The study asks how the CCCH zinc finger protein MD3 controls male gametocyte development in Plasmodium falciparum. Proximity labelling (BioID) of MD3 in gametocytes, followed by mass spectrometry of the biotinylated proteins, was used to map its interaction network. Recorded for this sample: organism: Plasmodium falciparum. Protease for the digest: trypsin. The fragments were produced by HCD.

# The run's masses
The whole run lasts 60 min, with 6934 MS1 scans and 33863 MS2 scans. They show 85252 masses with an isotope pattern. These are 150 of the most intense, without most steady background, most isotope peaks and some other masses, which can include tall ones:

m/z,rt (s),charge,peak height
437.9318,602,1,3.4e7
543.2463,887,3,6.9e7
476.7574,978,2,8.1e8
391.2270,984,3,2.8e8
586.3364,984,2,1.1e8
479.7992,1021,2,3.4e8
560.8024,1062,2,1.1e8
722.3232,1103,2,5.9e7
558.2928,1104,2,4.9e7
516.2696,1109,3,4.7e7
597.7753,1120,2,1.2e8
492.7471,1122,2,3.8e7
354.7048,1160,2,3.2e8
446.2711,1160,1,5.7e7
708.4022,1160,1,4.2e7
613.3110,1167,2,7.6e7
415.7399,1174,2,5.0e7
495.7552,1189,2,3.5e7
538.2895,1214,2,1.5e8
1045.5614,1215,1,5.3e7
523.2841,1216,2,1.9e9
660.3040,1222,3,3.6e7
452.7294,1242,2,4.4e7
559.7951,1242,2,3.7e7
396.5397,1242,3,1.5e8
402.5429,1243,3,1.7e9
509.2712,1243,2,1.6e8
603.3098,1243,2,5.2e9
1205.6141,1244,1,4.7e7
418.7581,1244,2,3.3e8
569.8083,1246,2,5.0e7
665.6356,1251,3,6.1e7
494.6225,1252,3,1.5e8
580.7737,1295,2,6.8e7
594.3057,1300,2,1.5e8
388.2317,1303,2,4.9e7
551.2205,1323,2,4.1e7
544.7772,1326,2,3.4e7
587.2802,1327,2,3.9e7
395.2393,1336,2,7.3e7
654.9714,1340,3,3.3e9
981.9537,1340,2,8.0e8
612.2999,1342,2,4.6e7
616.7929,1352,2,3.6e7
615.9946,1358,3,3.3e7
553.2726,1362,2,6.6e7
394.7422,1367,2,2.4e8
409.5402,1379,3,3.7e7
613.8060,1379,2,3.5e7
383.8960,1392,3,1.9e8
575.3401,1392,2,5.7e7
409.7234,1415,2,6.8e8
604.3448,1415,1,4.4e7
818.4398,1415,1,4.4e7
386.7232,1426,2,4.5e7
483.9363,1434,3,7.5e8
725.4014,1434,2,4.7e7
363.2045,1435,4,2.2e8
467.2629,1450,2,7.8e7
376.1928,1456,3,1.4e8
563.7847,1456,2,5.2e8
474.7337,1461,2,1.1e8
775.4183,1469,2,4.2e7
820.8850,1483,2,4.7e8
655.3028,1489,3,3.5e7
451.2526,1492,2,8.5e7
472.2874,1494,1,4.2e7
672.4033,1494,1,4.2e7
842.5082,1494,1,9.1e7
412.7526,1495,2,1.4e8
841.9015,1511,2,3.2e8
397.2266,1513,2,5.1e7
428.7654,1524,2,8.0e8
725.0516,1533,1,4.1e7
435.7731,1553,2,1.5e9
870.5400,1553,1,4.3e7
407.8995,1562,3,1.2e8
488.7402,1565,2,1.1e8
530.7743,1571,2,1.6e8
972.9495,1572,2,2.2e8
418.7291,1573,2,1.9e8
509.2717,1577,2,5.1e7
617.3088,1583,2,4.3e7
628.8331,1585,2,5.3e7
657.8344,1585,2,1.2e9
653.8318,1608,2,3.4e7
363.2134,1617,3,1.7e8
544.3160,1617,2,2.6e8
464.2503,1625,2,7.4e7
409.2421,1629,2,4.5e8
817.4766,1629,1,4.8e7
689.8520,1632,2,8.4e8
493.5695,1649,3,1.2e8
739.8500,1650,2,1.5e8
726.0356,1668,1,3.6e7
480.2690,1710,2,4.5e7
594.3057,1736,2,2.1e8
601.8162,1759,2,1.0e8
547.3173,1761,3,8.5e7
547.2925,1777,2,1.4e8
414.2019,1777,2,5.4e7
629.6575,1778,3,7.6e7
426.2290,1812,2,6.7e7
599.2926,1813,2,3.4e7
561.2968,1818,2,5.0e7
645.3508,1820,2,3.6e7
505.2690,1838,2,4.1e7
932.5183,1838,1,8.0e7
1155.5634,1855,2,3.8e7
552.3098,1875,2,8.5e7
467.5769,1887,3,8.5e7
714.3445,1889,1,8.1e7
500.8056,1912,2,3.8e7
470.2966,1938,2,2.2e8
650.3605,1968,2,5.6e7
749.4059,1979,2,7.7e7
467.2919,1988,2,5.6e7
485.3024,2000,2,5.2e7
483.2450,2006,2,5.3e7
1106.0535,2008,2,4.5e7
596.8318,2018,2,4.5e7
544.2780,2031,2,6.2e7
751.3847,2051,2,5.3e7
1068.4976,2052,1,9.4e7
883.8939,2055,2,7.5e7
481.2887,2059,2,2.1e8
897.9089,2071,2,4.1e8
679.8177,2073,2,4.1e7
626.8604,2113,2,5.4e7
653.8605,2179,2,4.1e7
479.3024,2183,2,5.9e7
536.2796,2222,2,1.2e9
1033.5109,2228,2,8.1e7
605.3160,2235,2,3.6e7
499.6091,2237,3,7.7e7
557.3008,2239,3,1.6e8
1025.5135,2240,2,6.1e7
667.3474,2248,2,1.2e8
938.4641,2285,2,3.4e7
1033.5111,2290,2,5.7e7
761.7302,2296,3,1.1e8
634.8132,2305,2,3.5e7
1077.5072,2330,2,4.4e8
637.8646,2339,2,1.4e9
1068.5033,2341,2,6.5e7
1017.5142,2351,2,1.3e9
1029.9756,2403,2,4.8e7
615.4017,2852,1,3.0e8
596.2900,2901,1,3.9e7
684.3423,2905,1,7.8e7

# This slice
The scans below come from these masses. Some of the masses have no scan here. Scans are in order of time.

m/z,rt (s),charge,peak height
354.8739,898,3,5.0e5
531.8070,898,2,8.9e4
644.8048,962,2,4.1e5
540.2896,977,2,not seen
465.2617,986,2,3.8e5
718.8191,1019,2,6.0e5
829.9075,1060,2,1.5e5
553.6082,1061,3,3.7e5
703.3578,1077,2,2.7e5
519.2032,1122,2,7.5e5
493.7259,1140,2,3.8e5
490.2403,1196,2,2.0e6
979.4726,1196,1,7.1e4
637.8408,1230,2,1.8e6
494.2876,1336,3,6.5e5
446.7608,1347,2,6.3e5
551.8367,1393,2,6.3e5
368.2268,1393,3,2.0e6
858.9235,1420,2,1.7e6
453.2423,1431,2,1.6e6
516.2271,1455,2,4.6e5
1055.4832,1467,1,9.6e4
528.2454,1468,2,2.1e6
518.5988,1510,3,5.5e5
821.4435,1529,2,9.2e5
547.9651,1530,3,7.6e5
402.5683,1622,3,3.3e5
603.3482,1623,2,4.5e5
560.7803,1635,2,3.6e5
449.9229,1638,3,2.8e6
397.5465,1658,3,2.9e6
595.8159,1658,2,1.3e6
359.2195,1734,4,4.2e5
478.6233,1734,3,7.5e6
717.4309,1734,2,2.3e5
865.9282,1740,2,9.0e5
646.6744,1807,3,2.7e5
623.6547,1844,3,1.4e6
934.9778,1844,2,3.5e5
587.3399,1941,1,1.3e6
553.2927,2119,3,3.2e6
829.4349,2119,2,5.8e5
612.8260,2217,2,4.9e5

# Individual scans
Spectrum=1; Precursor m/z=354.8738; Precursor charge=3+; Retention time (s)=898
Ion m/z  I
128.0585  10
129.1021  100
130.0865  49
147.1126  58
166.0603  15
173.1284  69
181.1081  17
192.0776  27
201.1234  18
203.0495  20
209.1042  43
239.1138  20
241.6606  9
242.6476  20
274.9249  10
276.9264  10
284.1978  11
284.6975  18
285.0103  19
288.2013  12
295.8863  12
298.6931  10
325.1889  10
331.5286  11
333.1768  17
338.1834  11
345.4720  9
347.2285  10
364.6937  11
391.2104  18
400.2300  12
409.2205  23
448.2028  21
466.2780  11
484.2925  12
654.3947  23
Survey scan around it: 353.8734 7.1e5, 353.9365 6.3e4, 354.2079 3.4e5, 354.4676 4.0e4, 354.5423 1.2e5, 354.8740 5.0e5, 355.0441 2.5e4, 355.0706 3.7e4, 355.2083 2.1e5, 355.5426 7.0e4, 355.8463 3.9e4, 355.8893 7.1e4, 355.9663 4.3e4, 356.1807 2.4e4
Interpreted peaks:
y1 147.11
y3 347.23
y4 484.29
y4^2 242.65
y6 654.39
b2 209.10
b4 409.22
y1-H2O 129.10
y1-NH3 130.09
y4-H2O 466.28
b4-H2O 391.21
a2 181.11
internal LAV 284.20
internal HSL 338.18
Assignment: AHSLAVHTVK (prob. 0.99)

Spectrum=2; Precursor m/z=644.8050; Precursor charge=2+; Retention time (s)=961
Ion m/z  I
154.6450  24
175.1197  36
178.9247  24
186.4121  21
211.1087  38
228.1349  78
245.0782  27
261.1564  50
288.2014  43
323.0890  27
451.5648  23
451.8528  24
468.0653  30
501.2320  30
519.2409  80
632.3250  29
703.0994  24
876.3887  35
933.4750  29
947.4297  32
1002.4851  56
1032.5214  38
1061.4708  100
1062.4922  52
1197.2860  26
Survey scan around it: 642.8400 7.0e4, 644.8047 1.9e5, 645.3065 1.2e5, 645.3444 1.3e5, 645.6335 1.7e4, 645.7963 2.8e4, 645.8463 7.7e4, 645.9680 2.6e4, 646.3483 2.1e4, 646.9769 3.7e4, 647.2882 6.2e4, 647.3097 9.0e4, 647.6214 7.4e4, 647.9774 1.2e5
Interpreted peaks:
y2 261.16
y4 519.24
y5 632.33
y7 876.39
y8 947.43
y9 1061.47
b2 228.13
y4-H2O 501.23
b2-NH3 211.11
internal DE 245.08
Assignment: VQNADEIEENK (prob. 0.99)

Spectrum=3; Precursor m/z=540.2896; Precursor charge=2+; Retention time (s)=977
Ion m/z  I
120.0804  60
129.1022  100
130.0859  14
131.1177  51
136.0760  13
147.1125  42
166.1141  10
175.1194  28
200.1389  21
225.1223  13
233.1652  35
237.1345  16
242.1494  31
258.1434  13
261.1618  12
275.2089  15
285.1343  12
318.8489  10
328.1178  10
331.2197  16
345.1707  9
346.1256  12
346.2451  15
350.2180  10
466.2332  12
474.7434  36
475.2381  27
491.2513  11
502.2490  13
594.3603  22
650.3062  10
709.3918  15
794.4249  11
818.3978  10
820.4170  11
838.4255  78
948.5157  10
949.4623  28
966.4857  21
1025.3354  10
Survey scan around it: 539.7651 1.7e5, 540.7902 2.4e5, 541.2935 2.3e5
Interpreted peaks:
y1 147.11
y2 275.21
y3 346.25
y5 594.36
y6 709.39
y7 838.43
y8 966.49
b2 242.15
y1-H2O 129.10
y1-NH3 130.09
y7-H2O 820.42
y8-NH3 949.46
y8-H2O^2 474.74
y8-NH3^2 475.24
b2-NH3 225.12
internal AK 200.14
internal EDT 346.13
immonium F 120.08
Assignment: IQEDTFAKK (prob. 0.99)

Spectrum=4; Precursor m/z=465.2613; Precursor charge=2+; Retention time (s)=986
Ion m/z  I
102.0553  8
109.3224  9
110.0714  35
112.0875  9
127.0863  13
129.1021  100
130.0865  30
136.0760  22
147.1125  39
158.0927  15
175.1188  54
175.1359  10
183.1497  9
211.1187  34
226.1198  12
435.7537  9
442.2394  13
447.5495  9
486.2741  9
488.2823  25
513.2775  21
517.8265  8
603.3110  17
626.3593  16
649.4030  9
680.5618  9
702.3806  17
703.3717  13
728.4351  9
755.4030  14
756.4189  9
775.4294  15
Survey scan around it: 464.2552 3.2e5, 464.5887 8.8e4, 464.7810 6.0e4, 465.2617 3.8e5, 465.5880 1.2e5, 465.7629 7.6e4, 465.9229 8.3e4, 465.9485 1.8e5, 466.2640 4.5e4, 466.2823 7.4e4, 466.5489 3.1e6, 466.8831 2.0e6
Interpreted peaks:
y1 175.12
y4 488.28
y5 603.31
y6 702.38
b4 442.24
b5 513.28
b6 626.36
b7 755.40
y1-NH3 158.09
b2-NH3 211.12
immonium E 102.06
immonium R-NH3 112.09
Assignment: ARVDALER (prob. 0.99)

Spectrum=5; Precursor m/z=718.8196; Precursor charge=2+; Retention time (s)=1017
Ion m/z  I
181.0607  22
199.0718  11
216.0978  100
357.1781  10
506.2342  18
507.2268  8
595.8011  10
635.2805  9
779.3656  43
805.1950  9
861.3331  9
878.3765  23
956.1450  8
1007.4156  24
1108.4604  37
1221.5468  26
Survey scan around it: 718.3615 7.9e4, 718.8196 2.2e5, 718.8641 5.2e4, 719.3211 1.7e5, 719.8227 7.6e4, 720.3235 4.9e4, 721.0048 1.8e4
Interpreted peaks:
y4 506.23
y5 635.28
y7 878.38
y8 1007.42
y9 1108.46
y10 1221.55
b2 216.10
y7-NH3 861.33
b2-NH3 199.07
Assignment: SQLTENEENNMK (prob. 0.99)

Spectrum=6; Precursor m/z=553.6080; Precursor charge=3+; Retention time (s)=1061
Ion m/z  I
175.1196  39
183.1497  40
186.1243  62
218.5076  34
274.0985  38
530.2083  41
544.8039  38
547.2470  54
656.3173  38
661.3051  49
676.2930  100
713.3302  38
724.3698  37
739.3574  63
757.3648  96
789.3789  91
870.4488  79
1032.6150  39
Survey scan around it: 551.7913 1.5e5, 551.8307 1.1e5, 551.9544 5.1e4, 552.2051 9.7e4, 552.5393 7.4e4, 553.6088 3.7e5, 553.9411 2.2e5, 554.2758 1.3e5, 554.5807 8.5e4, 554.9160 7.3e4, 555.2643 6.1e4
Interpreted peaks:
y5 547.25
y6 676.29
y7 789.38
b6 656.32
b7 757.36
b8 870.45
b7-H2O 739.36
a2 186.12
Assignment: NVNRGDTIIENGNDK (prob. 0.90)

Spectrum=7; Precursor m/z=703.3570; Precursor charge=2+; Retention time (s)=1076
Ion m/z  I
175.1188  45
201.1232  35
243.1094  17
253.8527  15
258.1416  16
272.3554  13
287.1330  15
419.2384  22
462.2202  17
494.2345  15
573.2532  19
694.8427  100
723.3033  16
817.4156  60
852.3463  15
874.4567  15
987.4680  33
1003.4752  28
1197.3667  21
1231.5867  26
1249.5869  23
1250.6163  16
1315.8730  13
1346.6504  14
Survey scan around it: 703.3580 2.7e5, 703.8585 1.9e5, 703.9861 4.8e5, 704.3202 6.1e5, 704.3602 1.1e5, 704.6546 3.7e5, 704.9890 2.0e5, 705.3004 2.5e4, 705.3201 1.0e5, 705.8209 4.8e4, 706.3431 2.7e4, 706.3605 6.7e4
Interpreted peaks:
y1 175.12
y8 987.47
y8^2 494.23
y10 1249.59
b3 419.24
b7 874.46
b8 1003.48
b10 1231.59
y2-NH3 287.13
prec-NH3^2 694.84
Assignment: RYVPTQEEVER (prob. 0.80)

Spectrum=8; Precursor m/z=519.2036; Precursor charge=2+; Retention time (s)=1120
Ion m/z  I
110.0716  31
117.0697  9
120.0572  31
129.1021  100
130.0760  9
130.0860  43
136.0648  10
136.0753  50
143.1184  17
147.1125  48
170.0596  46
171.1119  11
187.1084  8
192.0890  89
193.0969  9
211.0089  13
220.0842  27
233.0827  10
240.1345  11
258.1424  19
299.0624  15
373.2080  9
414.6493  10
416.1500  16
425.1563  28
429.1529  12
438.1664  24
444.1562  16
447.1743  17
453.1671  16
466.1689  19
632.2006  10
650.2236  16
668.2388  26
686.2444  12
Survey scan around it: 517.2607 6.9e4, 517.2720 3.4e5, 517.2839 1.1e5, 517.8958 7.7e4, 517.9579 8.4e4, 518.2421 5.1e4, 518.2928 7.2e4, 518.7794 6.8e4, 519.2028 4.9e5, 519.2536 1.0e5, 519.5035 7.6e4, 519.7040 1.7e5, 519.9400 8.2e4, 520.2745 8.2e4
Interpreted peaks: -
Assignment: unidentified

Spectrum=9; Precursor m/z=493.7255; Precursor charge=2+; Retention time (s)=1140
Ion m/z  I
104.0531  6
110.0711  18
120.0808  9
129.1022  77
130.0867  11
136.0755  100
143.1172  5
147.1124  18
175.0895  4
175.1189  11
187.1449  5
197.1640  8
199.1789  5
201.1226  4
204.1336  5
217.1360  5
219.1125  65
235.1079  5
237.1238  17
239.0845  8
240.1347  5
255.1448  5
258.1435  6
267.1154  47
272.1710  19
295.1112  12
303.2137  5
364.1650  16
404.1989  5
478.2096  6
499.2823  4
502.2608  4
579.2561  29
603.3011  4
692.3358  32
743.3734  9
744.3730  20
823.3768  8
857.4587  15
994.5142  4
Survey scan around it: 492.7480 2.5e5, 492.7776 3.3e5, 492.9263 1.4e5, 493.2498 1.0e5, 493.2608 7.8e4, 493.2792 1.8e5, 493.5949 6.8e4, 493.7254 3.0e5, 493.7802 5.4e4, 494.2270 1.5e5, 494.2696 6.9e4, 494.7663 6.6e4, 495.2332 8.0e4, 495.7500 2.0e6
Interpreted peaks:
y1 147.11
y2 204.13
y3 364.17
y4 478.21
y5 579.26
y6 692.34
y7 823.38
b2 295.11
y1-H2O 129.10
y1-NH3 130.09
a2 267.12
immonium M 104.05
immonium Y 136.08
Assignment: YMITNC[+57.0215]GK (prob. 0.99)

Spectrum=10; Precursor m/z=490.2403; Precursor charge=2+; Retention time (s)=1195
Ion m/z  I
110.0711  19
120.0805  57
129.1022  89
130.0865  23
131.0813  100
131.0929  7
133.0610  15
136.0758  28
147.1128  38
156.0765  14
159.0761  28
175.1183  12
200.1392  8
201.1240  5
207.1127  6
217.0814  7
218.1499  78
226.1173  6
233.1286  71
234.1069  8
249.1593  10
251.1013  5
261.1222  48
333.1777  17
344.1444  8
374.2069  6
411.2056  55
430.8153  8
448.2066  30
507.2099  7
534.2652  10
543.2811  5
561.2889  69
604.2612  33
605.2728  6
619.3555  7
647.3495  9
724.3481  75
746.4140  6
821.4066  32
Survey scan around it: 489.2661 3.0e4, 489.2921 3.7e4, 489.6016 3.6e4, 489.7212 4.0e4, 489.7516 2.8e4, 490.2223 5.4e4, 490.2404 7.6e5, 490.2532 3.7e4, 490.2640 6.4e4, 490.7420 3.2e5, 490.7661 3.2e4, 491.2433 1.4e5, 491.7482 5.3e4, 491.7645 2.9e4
Interpreted peaks:
y1 147.11
y2 218.15
y3 333.18
y4 448.21
y5 561.29
y6 724.35
y7 821.41
y7^2 411.21
b2 159.08
y1-H2O 129.10
y1-NH3 130.09
y2-H2O 200.14
y2-NH3 201.12
y5-H2O 543.28
a2 131.08
internal PY-CO 233.13
internal PY 261.12
internal IDD 344.14
internal PYI 374.21
internal YIDD 507.21
internal PYIDD 604.26
immonium Y 136.08
Assignment: SAPYIDDAK (prob. 0.99)

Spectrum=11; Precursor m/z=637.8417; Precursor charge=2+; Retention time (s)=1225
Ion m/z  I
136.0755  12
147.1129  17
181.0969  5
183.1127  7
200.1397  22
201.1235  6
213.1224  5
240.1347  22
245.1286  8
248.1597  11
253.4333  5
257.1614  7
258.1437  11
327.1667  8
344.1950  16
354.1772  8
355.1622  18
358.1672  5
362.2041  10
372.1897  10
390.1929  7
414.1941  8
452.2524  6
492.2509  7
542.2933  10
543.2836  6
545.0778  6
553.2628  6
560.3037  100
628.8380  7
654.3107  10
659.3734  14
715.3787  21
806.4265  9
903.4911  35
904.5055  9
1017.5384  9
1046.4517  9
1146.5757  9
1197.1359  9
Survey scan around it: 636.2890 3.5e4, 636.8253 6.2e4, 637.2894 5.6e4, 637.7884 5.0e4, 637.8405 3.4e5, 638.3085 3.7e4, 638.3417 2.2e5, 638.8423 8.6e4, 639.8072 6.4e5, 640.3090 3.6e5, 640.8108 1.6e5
Interpreted peaks:
y1 147.11
y2 248.16
y3 362.20
y5 560.30
y6 659.37
y7 806.43
y8 903.49
y8^2 452.25
y9 1017.54
y10 1146.58
b2 258.14
b3 372.19
b6 715.38
y5-H2O 542.29
y5-NH3 543.28
b2-H2O 240.13
b3-H2O 354.18
b3-NH3 355.16
a3 344.20
prec-H2O^2 628.84
internal PF 245.13
Assignment: KENPFVPTNTK (prob. 0.99)

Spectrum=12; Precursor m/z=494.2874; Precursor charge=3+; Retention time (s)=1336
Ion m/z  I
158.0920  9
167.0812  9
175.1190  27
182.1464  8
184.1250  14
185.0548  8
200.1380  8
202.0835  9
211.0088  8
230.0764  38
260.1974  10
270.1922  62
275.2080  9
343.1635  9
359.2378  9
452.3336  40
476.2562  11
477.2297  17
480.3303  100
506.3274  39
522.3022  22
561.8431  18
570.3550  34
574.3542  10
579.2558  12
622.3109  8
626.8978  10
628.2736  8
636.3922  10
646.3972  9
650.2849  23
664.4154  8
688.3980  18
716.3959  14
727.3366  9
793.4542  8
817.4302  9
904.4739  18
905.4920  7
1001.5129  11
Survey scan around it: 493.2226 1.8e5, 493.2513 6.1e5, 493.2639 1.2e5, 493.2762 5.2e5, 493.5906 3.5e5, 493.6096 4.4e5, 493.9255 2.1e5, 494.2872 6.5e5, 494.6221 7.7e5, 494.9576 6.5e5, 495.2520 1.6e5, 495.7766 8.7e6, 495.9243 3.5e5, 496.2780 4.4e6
Interpreted peaks:
y2 275.21
y5 574.35
y6 688.40
y7 817.43
y8 904.47
y9 1001.51
b2 270.19
b3^2 184.13
b4 480.33
b6 664.42
b7 793.45
b3-H2O^2 175.12
b6-H2O 646.40
a4 452.33
Assignment: RLPLPSENGEIKK (prob. 0.99)

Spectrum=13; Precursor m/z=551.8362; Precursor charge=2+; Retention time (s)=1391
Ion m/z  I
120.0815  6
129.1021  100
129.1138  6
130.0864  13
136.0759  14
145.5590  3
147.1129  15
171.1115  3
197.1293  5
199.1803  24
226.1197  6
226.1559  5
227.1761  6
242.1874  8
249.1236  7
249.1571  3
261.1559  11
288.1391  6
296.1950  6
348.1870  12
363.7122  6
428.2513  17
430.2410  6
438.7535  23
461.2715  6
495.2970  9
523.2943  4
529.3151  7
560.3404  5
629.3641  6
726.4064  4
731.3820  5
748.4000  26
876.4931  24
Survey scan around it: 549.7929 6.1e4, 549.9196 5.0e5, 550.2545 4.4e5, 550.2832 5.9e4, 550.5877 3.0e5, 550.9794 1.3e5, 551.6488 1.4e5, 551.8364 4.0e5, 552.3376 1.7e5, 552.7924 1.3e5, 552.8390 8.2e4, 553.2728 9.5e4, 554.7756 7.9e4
Interpreted peaks:
y1 147.11
y2 261.16
y3 348.19
y4 461.27
y5 560.34
y7 748.40
y8 876.49
y8^2 438.75
y9^2 495.30
b2 227.18
y1-H2O 129.10
y1-NH3 130.09
y7-NH3 731.38
y8-NH3^2 430.24
a2 199.18
internal LK 242.19
internal GMV 288.14
Assignment: ILKGMVISNK (prob. 0.99)

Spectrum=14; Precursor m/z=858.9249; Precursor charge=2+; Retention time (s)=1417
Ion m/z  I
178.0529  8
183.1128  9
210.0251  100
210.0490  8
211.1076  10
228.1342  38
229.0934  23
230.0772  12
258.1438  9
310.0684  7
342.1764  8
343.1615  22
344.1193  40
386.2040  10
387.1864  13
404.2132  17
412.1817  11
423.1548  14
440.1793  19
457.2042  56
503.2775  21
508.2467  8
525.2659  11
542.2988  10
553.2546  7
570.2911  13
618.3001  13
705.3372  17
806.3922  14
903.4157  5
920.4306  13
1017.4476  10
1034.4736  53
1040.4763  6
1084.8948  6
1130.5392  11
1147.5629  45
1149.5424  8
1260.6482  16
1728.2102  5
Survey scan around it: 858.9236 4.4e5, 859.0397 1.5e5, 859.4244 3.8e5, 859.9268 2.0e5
Interpreted peaks:
y3 404.21
y4 503.28
y5 618.30
y6 705.34
y7 806.39
y8 920.43
y9 1034.47
y10 1147.56
y11 1260.65
b2 228.13
b3 342.18
b4 457.20
b5 570.29
y2-H2O 258.14
y3-H2O 386.20
y3-NH3 387.19
y8-NH3 903.42
y9-NH3 1017.45
y10-NH3 1130.54
b2-NH3 211.11
b4-NH3 440.18
b5-NH3 553.25
internal NN 229.09
internal ND 230.08
internal NDI 343.16
internal NND 344.12
Assignment: INNDIINNTSDVQEK (prob. 0.99)

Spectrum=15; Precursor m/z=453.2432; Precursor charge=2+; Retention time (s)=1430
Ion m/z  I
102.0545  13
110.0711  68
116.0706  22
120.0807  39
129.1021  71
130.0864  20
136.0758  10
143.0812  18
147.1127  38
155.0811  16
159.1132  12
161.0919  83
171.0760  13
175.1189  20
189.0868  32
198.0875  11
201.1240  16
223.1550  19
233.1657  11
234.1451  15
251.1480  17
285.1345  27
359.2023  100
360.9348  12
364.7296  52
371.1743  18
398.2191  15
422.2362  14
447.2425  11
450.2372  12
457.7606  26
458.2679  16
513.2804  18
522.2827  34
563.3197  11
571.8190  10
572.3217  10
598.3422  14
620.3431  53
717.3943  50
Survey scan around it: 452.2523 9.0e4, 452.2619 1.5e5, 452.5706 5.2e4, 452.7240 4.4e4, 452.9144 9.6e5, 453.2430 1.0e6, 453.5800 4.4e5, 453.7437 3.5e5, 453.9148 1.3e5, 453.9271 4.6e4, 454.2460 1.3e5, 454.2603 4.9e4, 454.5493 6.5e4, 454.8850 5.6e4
Interpreted peaks:
y1 147.11
y2 234.15
y4 450.24
y5 563.32
y6 620.34
y7 717.39
y7^2 359.20
b2 189.09
y1-H2O 129.10
y1-NH3 130.09
b2-H2O 171.08
a2 161.09
internal PGLC 371.17
Assignment: TSPGLCLSK (prob. 0.99)

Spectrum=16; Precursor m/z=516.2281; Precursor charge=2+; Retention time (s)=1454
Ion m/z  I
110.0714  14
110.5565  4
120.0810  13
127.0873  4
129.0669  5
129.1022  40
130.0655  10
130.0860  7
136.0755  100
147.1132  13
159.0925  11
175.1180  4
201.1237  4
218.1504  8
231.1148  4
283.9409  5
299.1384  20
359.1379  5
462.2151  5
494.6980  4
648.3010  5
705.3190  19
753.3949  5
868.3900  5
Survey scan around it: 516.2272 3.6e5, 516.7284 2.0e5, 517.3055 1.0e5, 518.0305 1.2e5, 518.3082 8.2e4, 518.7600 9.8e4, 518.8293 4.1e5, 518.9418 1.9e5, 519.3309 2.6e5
Interpreted peaks:
y1 147.11
y2 218.15
y4 462.22
y5 648.30
y6 705.32
y7 868.39
y1-H2O 129.10
y1-NH3 130.09
y2-NH3 201.12
a2 299.14
internal GWD 359.14
immonium Y 136.08
immonium W 159.09
Assignment: YYGWDEAK (prob. 0.99)

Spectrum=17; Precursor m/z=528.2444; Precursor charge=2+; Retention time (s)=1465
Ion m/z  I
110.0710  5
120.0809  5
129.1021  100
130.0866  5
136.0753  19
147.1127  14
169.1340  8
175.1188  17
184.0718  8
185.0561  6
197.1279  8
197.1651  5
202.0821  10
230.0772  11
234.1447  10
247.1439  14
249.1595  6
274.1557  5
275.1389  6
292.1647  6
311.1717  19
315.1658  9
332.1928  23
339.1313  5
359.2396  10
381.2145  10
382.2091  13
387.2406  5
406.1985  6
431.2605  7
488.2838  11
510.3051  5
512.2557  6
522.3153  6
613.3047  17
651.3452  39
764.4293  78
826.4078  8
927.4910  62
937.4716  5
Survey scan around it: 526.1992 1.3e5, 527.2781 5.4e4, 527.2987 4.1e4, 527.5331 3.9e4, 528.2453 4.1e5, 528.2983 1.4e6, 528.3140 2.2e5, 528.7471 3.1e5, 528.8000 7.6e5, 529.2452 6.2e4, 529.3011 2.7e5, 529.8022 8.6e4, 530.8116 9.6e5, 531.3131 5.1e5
Interpreted peaks:
y1 147.11
y2 234.14
y3 381.21
y4 512.26
y5 613.30
y8 826.41
b2 230.08
y1-H2O 129.10
y1-NH3 130.09
a2 202.08
immonium F 120.08
Assignment: NDGGVTMFSK (prob. 0.99)

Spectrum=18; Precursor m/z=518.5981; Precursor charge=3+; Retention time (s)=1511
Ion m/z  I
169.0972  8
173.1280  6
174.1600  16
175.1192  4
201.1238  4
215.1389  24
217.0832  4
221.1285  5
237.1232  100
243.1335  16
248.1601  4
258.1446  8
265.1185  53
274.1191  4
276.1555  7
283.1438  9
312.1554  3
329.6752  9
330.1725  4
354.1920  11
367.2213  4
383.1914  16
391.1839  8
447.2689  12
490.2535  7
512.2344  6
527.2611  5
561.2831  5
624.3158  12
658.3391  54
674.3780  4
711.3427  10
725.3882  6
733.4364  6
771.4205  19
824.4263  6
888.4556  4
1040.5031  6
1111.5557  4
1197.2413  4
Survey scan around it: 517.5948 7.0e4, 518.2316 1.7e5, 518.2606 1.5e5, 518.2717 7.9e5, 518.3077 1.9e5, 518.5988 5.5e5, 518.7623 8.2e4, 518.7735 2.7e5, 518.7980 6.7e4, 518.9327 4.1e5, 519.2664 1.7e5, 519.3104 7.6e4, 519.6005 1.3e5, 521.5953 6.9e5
Interpreted peaks:
y4 527.26
y5 624.32
y6 711.34
y7 824.43
y9 1040.50
y10 1111.56
b2 243.13
y9-NH3^2 512.23
a2 215.14
Assignment: IELSASEISPHENK (prob. 0.98)

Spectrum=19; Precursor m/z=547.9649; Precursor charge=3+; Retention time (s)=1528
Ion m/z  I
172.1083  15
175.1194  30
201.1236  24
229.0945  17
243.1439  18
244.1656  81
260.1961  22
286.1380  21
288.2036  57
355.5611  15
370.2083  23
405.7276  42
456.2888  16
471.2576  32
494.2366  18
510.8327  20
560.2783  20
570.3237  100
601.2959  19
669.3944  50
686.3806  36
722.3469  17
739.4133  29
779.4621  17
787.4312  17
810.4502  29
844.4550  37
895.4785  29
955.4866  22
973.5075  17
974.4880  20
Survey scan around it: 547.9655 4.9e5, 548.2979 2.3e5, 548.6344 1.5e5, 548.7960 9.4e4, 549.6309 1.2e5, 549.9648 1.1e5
Interpreted peaks:
y2 244.17
y6 686.38
y7 787.43
y8 844.46
y9 973.51
b2 243.14
b4 471.26
b5 570.32
b6 669.39
y9-H2O 955.49
internal NN 229.09
internal VEG 286.14
Assignment: NKLDVVEGTTNNLPK (prob. 0.99)

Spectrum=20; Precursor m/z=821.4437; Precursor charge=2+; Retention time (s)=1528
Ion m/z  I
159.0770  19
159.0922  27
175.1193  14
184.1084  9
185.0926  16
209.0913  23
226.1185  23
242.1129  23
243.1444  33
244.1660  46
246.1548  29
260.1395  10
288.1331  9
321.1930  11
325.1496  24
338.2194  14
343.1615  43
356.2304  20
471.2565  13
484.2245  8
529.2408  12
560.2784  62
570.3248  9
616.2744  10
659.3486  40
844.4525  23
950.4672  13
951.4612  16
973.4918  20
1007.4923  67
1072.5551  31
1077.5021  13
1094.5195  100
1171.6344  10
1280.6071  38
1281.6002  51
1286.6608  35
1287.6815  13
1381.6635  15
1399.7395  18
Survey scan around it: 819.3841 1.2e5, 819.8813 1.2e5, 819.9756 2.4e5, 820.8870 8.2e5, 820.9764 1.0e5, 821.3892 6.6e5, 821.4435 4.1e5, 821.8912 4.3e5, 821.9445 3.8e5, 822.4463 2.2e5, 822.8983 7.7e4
Same neutral mass as scan 19, at another charge and at about the same time. The peaks in common include that scan's b2, b4, b5, y2, y8 and y9.
Interpreted peaks:
y2 244.17
y8 844.45
y9 973.49
y10 1072.56
y11 1171.63
y12 1286.66
y13 1399.74
b2 243.14
b3 356.23
b4 471.26
b5 570.32
b2-NH3 226.12
b3-H2O 338.22
Assignment: NKLDVVEGTTNNLPK (prob. 0.99)

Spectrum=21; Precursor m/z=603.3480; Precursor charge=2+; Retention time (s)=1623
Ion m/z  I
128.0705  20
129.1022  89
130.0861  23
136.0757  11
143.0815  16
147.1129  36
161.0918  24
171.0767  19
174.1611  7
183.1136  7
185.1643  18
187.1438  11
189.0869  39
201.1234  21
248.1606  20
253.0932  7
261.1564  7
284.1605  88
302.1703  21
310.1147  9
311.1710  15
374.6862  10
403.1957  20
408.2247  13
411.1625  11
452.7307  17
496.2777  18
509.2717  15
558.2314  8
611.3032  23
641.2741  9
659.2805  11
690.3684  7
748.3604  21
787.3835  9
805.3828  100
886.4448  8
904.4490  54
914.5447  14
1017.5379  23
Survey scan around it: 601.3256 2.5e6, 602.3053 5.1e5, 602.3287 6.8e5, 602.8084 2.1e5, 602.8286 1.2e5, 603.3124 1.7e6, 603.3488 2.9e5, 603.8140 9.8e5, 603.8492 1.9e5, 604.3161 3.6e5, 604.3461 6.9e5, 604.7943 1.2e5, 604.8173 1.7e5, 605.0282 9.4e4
Interpreted peaks:
y1 147.11
y2 261.16
y8 914.54
y1-H2O 129.10
y1-NH3 130.09
b7-NH3^2 408.22
immonium Y 136.08
Assignment: YKDVINVLNK (prob. 0.90)
Probably mixed in: STLVGHDTFTK, charge 2, m/z 603.31; its peaks: b2 189.09, y2 248.16, b3 302.17, y4 496.28, y5 611.30, y6 748.36, y7 805.38, y8 904.45, y9 1017.54

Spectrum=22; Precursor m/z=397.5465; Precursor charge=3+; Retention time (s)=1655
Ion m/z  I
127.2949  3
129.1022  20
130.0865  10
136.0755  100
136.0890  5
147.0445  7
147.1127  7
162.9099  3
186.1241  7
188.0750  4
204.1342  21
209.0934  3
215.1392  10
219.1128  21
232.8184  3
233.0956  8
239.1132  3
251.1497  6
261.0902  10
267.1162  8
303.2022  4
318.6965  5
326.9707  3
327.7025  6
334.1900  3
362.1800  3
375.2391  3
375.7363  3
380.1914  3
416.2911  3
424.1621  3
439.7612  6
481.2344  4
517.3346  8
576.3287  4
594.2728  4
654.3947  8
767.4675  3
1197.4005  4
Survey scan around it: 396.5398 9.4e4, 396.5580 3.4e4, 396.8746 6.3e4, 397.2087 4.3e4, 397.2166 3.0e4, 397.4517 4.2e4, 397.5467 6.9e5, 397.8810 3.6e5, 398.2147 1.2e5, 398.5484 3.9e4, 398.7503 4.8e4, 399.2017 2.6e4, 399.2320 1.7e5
Interpreted peaks:
y1 147.11
y2 204.13
y3 303.20
y4 416.29
y5 517.33
y6 654.39
y6^2 327.70
y7 767.47
y1-H2O 129.10
y1-NH3 130.09
y2-H2O 186.12
y6-H2O^2 318.70
y7-H2O^2 375.24
y8-H2O^2 439.76
a2 267.12
internal TL 215.14
internal ME-CO 233.10
internal HT 239.11
internal IH 251.15
internal ME 261.09
internal EIH-H2O 362.18
internal EIH 380.19
immonium Y 136.08
Assignment: YMEIHTLVGK (prob. 0.99)

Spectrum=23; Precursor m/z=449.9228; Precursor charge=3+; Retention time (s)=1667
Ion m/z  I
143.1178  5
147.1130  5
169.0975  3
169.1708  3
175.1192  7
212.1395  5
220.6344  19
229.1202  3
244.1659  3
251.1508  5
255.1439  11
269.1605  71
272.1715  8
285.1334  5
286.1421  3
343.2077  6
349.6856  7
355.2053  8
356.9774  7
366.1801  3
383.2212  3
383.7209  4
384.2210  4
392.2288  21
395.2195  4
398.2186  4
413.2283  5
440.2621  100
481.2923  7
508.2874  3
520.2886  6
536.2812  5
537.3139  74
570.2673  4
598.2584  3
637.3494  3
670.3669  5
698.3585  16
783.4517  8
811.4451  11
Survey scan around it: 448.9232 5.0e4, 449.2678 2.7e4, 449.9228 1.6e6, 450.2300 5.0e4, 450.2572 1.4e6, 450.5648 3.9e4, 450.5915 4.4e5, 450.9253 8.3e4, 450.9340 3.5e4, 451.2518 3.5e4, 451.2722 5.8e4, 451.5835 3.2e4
Interpreted peaks:
y1 175.12
y2 272.17
y3 343.21
y4 440.26
y4^2 220.63
y5 537.31
y5^2 269.16
b3 413.23
b6 698.36
b6^2 349.69
b7 811.45
y2-NH3 255.14
y5-NH3 520.29
b3-H2O 395.22
a6 670.37
a7 783.45
internal PA 169.10
internal LD 229.12
internal HL 251.15
internal FH 285.13
internal LDG 286.14
internal FHL 398.22
Assignment: KFHLDGIPPAPR (prob. 0.99)

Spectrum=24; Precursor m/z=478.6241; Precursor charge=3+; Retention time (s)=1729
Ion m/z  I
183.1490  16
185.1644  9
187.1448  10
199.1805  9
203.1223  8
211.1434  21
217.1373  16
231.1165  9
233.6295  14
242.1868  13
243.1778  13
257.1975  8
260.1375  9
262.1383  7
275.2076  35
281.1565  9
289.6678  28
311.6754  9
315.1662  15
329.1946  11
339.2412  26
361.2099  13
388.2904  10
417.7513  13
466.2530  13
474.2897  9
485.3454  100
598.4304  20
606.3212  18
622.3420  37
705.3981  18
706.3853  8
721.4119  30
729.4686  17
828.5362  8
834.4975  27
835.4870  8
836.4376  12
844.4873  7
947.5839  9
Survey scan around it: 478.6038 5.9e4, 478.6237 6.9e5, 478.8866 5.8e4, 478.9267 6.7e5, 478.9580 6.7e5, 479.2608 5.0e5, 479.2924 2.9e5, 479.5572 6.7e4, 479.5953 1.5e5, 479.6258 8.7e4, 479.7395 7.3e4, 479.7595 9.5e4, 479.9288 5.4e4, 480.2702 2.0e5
Interpreted peaks:
y2 275.21
y3 388.29
y4 485.35
y4^2 243.18
y5 598.43
y6 729.47
y7 828.54
b5 606.32
b6 705.40
b7 836.44
y2-H2O 257.20
b8-H2O^2 466.25
internal NSL 315.17
internal PLK 339.24
Assignment: YKNSLVMIPLKK (prob. 0.99)
Probably mixed in: AGNNMLLVGVHGPR, charge 3, m/z 478.93; its peaks: y3 329.19, y6 622.34, y7 721.41, y8 834.50, y9 947.58

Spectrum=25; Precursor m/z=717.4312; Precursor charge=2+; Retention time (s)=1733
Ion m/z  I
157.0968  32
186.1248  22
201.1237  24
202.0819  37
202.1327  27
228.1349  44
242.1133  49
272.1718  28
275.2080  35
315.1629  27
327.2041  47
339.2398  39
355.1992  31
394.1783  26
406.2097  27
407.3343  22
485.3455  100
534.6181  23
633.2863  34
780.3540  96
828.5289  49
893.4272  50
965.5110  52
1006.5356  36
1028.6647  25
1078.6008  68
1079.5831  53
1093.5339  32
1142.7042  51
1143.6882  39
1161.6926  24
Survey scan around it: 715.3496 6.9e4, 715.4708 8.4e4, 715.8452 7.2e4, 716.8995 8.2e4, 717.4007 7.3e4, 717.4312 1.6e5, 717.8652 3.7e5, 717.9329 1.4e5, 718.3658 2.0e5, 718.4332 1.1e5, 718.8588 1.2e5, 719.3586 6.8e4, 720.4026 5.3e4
The same neutral mass as scan 24, in a different charge state and at about the same time. Shared peaks include scan 24's y2, y4 and y7.
Interpreted peaks:
y2 275.21
y4 485.35
y7 828.53
y9 1028.66
y10 1142.70
b3 406.21
internal PLK 339.24
Assignment: YKNSLVMIPLKK (prob. 0.90)

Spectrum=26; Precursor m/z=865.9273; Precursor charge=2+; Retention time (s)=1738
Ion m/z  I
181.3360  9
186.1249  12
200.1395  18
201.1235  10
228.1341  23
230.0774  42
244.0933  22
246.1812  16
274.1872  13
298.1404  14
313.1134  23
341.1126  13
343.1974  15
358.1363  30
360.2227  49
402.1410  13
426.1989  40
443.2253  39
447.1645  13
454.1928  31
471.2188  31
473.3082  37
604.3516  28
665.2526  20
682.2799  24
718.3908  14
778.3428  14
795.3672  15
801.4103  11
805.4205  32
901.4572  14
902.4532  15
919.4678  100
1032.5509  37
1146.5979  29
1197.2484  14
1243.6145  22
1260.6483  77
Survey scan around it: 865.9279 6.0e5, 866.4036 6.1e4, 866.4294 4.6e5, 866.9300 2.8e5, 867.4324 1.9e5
Interpreted peaks:
y2 246.18
y3 360.22
y4 473.31
y5 604.35
y6 718.39
y7 805.42
y8 919.47
y9 1032.55
y10 1146.60
y11 1260.65
b3 244.09
b4 358.14
b5 471.22
y3-NH3 343.20
y8-H2O 901.46
y11-NH3 1243.61
b4-NH3 341.11
b5-NH3 454.19
b7-NH3 682.28
b8-NH3 795.37
a5 443.23
internal NI-CO 200.14
internal NI 228.13
internal DN 230.08
internal NSNM 447.16
y8-H2O 13C 902.45
Assignment: GADNINNINSNMINVK (prob. 0.99)

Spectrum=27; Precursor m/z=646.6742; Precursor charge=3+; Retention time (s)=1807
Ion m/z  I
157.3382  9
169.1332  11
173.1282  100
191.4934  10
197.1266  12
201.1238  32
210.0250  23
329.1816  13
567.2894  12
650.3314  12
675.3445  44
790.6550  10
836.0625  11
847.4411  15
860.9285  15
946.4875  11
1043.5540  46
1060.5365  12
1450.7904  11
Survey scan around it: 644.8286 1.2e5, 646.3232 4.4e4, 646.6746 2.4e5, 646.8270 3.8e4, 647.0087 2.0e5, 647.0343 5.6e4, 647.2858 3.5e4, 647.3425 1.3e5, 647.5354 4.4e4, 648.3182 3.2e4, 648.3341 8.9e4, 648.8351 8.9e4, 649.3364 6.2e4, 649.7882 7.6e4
Interpreted peaks:
y5 675.34
y7 847.44
y8 946.49
y9 1043.55
b2 201.12
b3 329.18
y15-NH3^2 860.93
a2 173.13
internal PV-CO 169.13
internal PV 197.13
Assignment: SLQLTNTHPVATPVNW[+31.9898]K (prob. 0.35)

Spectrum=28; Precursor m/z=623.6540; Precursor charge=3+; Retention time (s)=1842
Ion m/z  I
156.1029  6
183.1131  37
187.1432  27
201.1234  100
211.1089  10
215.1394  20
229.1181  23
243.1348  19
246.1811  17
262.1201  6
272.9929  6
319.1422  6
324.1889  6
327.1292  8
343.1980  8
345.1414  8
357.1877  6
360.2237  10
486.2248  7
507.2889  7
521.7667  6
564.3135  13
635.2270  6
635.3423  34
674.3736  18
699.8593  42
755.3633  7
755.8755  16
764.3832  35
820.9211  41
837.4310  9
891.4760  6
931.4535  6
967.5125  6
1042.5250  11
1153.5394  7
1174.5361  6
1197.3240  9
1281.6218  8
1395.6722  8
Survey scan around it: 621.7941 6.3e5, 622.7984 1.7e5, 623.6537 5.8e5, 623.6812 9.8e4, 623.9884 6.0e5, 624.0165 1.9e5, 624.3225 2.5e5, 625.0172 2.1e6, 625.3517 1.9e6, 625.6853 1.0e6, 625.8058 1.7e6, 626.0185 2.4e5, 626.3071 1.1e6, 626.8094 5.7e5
Interpreted peaks:
y2 246.18
y3 360.22
y4 507.29
y5 564.31
y10 1042.53
y10^2 521.77
y12^2 635.34
y13^2 699.86
y14^2 764.38
y15^2 820.92
b2 229.12
b14^2 755.36
y3-NH3 343.20
y14-NH3^2 755.88
b2-H2O 211.11
b3-H2O 324.19
b11-H2O 1174.54
a2 201.12
internal LE-CO 215.14
internal LE 243.13
internal FN 262.12
internal GFN 319.14
internal EAR 357.19
Assignment: EVLEEARPGD[-18.0106]NIGFNVK (prob. 0.85)

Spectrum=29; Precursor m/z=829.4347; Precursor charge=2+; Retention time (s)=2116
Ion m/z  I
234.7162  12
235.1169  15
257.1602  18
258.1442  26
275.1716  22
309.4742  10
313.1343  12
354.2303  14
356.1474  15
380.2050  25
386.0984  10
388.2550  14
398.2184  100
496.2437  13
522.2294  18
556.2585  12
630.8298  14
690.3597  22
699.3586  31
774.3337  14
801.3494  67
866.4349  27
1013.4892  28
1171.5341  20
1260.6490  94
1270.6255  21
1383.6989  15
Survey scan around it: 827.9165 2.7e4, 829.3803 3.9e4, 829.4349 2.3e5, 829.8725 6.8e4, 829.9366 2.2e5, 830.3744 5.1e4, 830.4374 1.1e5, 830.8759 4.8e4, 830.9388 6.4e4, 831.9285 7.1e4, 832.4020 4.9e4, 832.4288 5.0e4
Interpreted peaks:
y2 275.17
y3 388.26
y11 1260.65
y11^2 630.83
y12^2 699.36
b3 398.22
b7 866.43
b12 1383.70
y2-H2O 257.16
y2-NH3 258.14
y12-H2O^2 690.36
b3-H2O 380.21
internal HP 235.12
internal PEE 356.15
internal PEEIS 556.26
Assignment: LFHPEEISSMVLQK (prob. 0.90)

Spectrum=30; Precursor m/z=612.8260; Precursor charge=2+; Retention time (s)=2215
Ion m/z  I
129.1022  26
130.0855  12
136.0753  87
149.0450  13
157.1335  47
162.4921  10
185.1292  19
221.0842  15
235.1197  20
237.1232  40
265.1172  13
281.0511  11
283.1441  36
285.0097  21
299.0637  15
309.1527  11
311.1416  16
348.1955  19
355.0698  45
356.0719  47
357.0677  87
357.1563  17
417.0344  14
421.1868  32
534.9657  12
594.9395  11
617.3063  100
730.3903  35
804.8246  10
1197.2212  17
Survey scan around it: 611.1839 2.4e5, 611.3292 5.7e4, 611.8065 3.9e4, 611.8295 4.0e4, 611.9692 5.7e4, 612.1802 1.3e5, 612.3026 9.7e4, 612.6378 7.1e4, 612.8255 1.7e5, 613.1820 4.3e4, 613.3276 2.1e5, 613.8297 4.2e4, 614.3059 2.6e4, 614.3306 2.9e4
Interpreted peaks:
y3 421.19
y5 617.31
y5^2 309.15
y6 730.39
b2 185.13
b3 348.20
y1-H2O 129.10
y1-NH3 130.09
a2 157.13
internal YF-CO 283.14
internal YF 311.14
internal PVC[+57.0215] 357.16
immonium Y 136.08
Assignment: AIYFLPVC[+57.0215]NK (prob. 0.99)

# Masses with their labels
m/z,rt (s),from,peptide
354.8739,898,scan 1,AHSLAVHTVK
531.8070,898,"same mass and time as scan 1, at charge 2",AHSLAVHTVK
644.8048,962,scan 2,VQNADEIEENK
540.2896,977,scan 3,IQEDTFAKK
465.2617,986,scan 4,ARVDALER
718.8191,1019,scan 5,SQLTENEENNMK
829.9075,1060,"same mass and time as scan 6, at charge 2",NVNRGDTIIENGNDK
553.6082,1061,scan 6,NVNRGDTIIENGNDK
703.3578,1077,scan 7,RYVPTQEEVER (uncertain)
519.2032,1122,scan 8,unknown
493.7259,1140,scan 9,YMITNC[+57.0215]GK
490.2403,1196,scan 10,SAPYIDDAK
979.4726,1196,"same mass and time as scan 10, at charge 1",SAPYIDDAK
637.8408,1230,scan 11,KENPFVPTNTK
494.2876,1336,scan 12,RLPLPSENGEIKK
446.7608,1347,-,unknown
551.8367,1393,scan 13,ILKGMVISNK
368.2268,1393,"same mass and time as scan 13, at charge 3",ILKGMVISNK
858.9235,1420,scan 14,INNDIINNTSDVQEK
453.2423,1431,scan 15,TSPGLCLSK
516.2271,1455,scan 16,YYGWDEAK
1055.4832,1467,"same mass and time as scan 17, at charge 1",NDGGVTMFSK
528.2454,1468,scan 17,NDGGVTMFSK
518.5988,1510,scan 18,IELSASEISPHENK
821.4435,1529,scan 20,NKLDVVEGTTNNLPK
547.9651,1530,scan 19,NKLDVVEGTTNNLPK
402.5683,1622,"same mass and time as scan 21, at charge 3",YKDVINVLNK
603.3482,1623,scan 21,YKDVINVLNK
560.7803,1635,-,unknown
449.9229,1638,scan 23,KFHLDGIPPAPR
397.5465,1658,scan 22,YMEIHTLVGK
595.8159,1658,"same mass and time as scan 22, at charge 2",YMEIHTLVGK
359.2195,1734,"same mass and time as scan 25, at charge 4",YKNSLVMIPLKK
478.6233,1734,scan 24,YKNSLVMIPLKK
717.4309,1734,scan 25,YKNSLVMIPLKK
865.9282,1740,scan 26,GADNINNINSNMINVK
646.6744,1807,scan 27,SLQLTNTHPVATPVNW[+31.9898]K (only a guess)
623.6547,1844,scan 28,EVLEEARPGD[-18.0106]NIGFNVK
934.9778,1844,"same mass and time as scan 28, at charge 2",EVLEEARPGD[-18.0106]NIGFNVK
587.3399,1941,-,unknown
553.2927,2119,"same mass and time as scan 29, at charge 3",LFHPEEISSMVLQK
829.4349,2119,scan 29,LFHPEEISSMVLQK
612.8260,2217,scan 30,AIYFLPVC[+57.0215]NK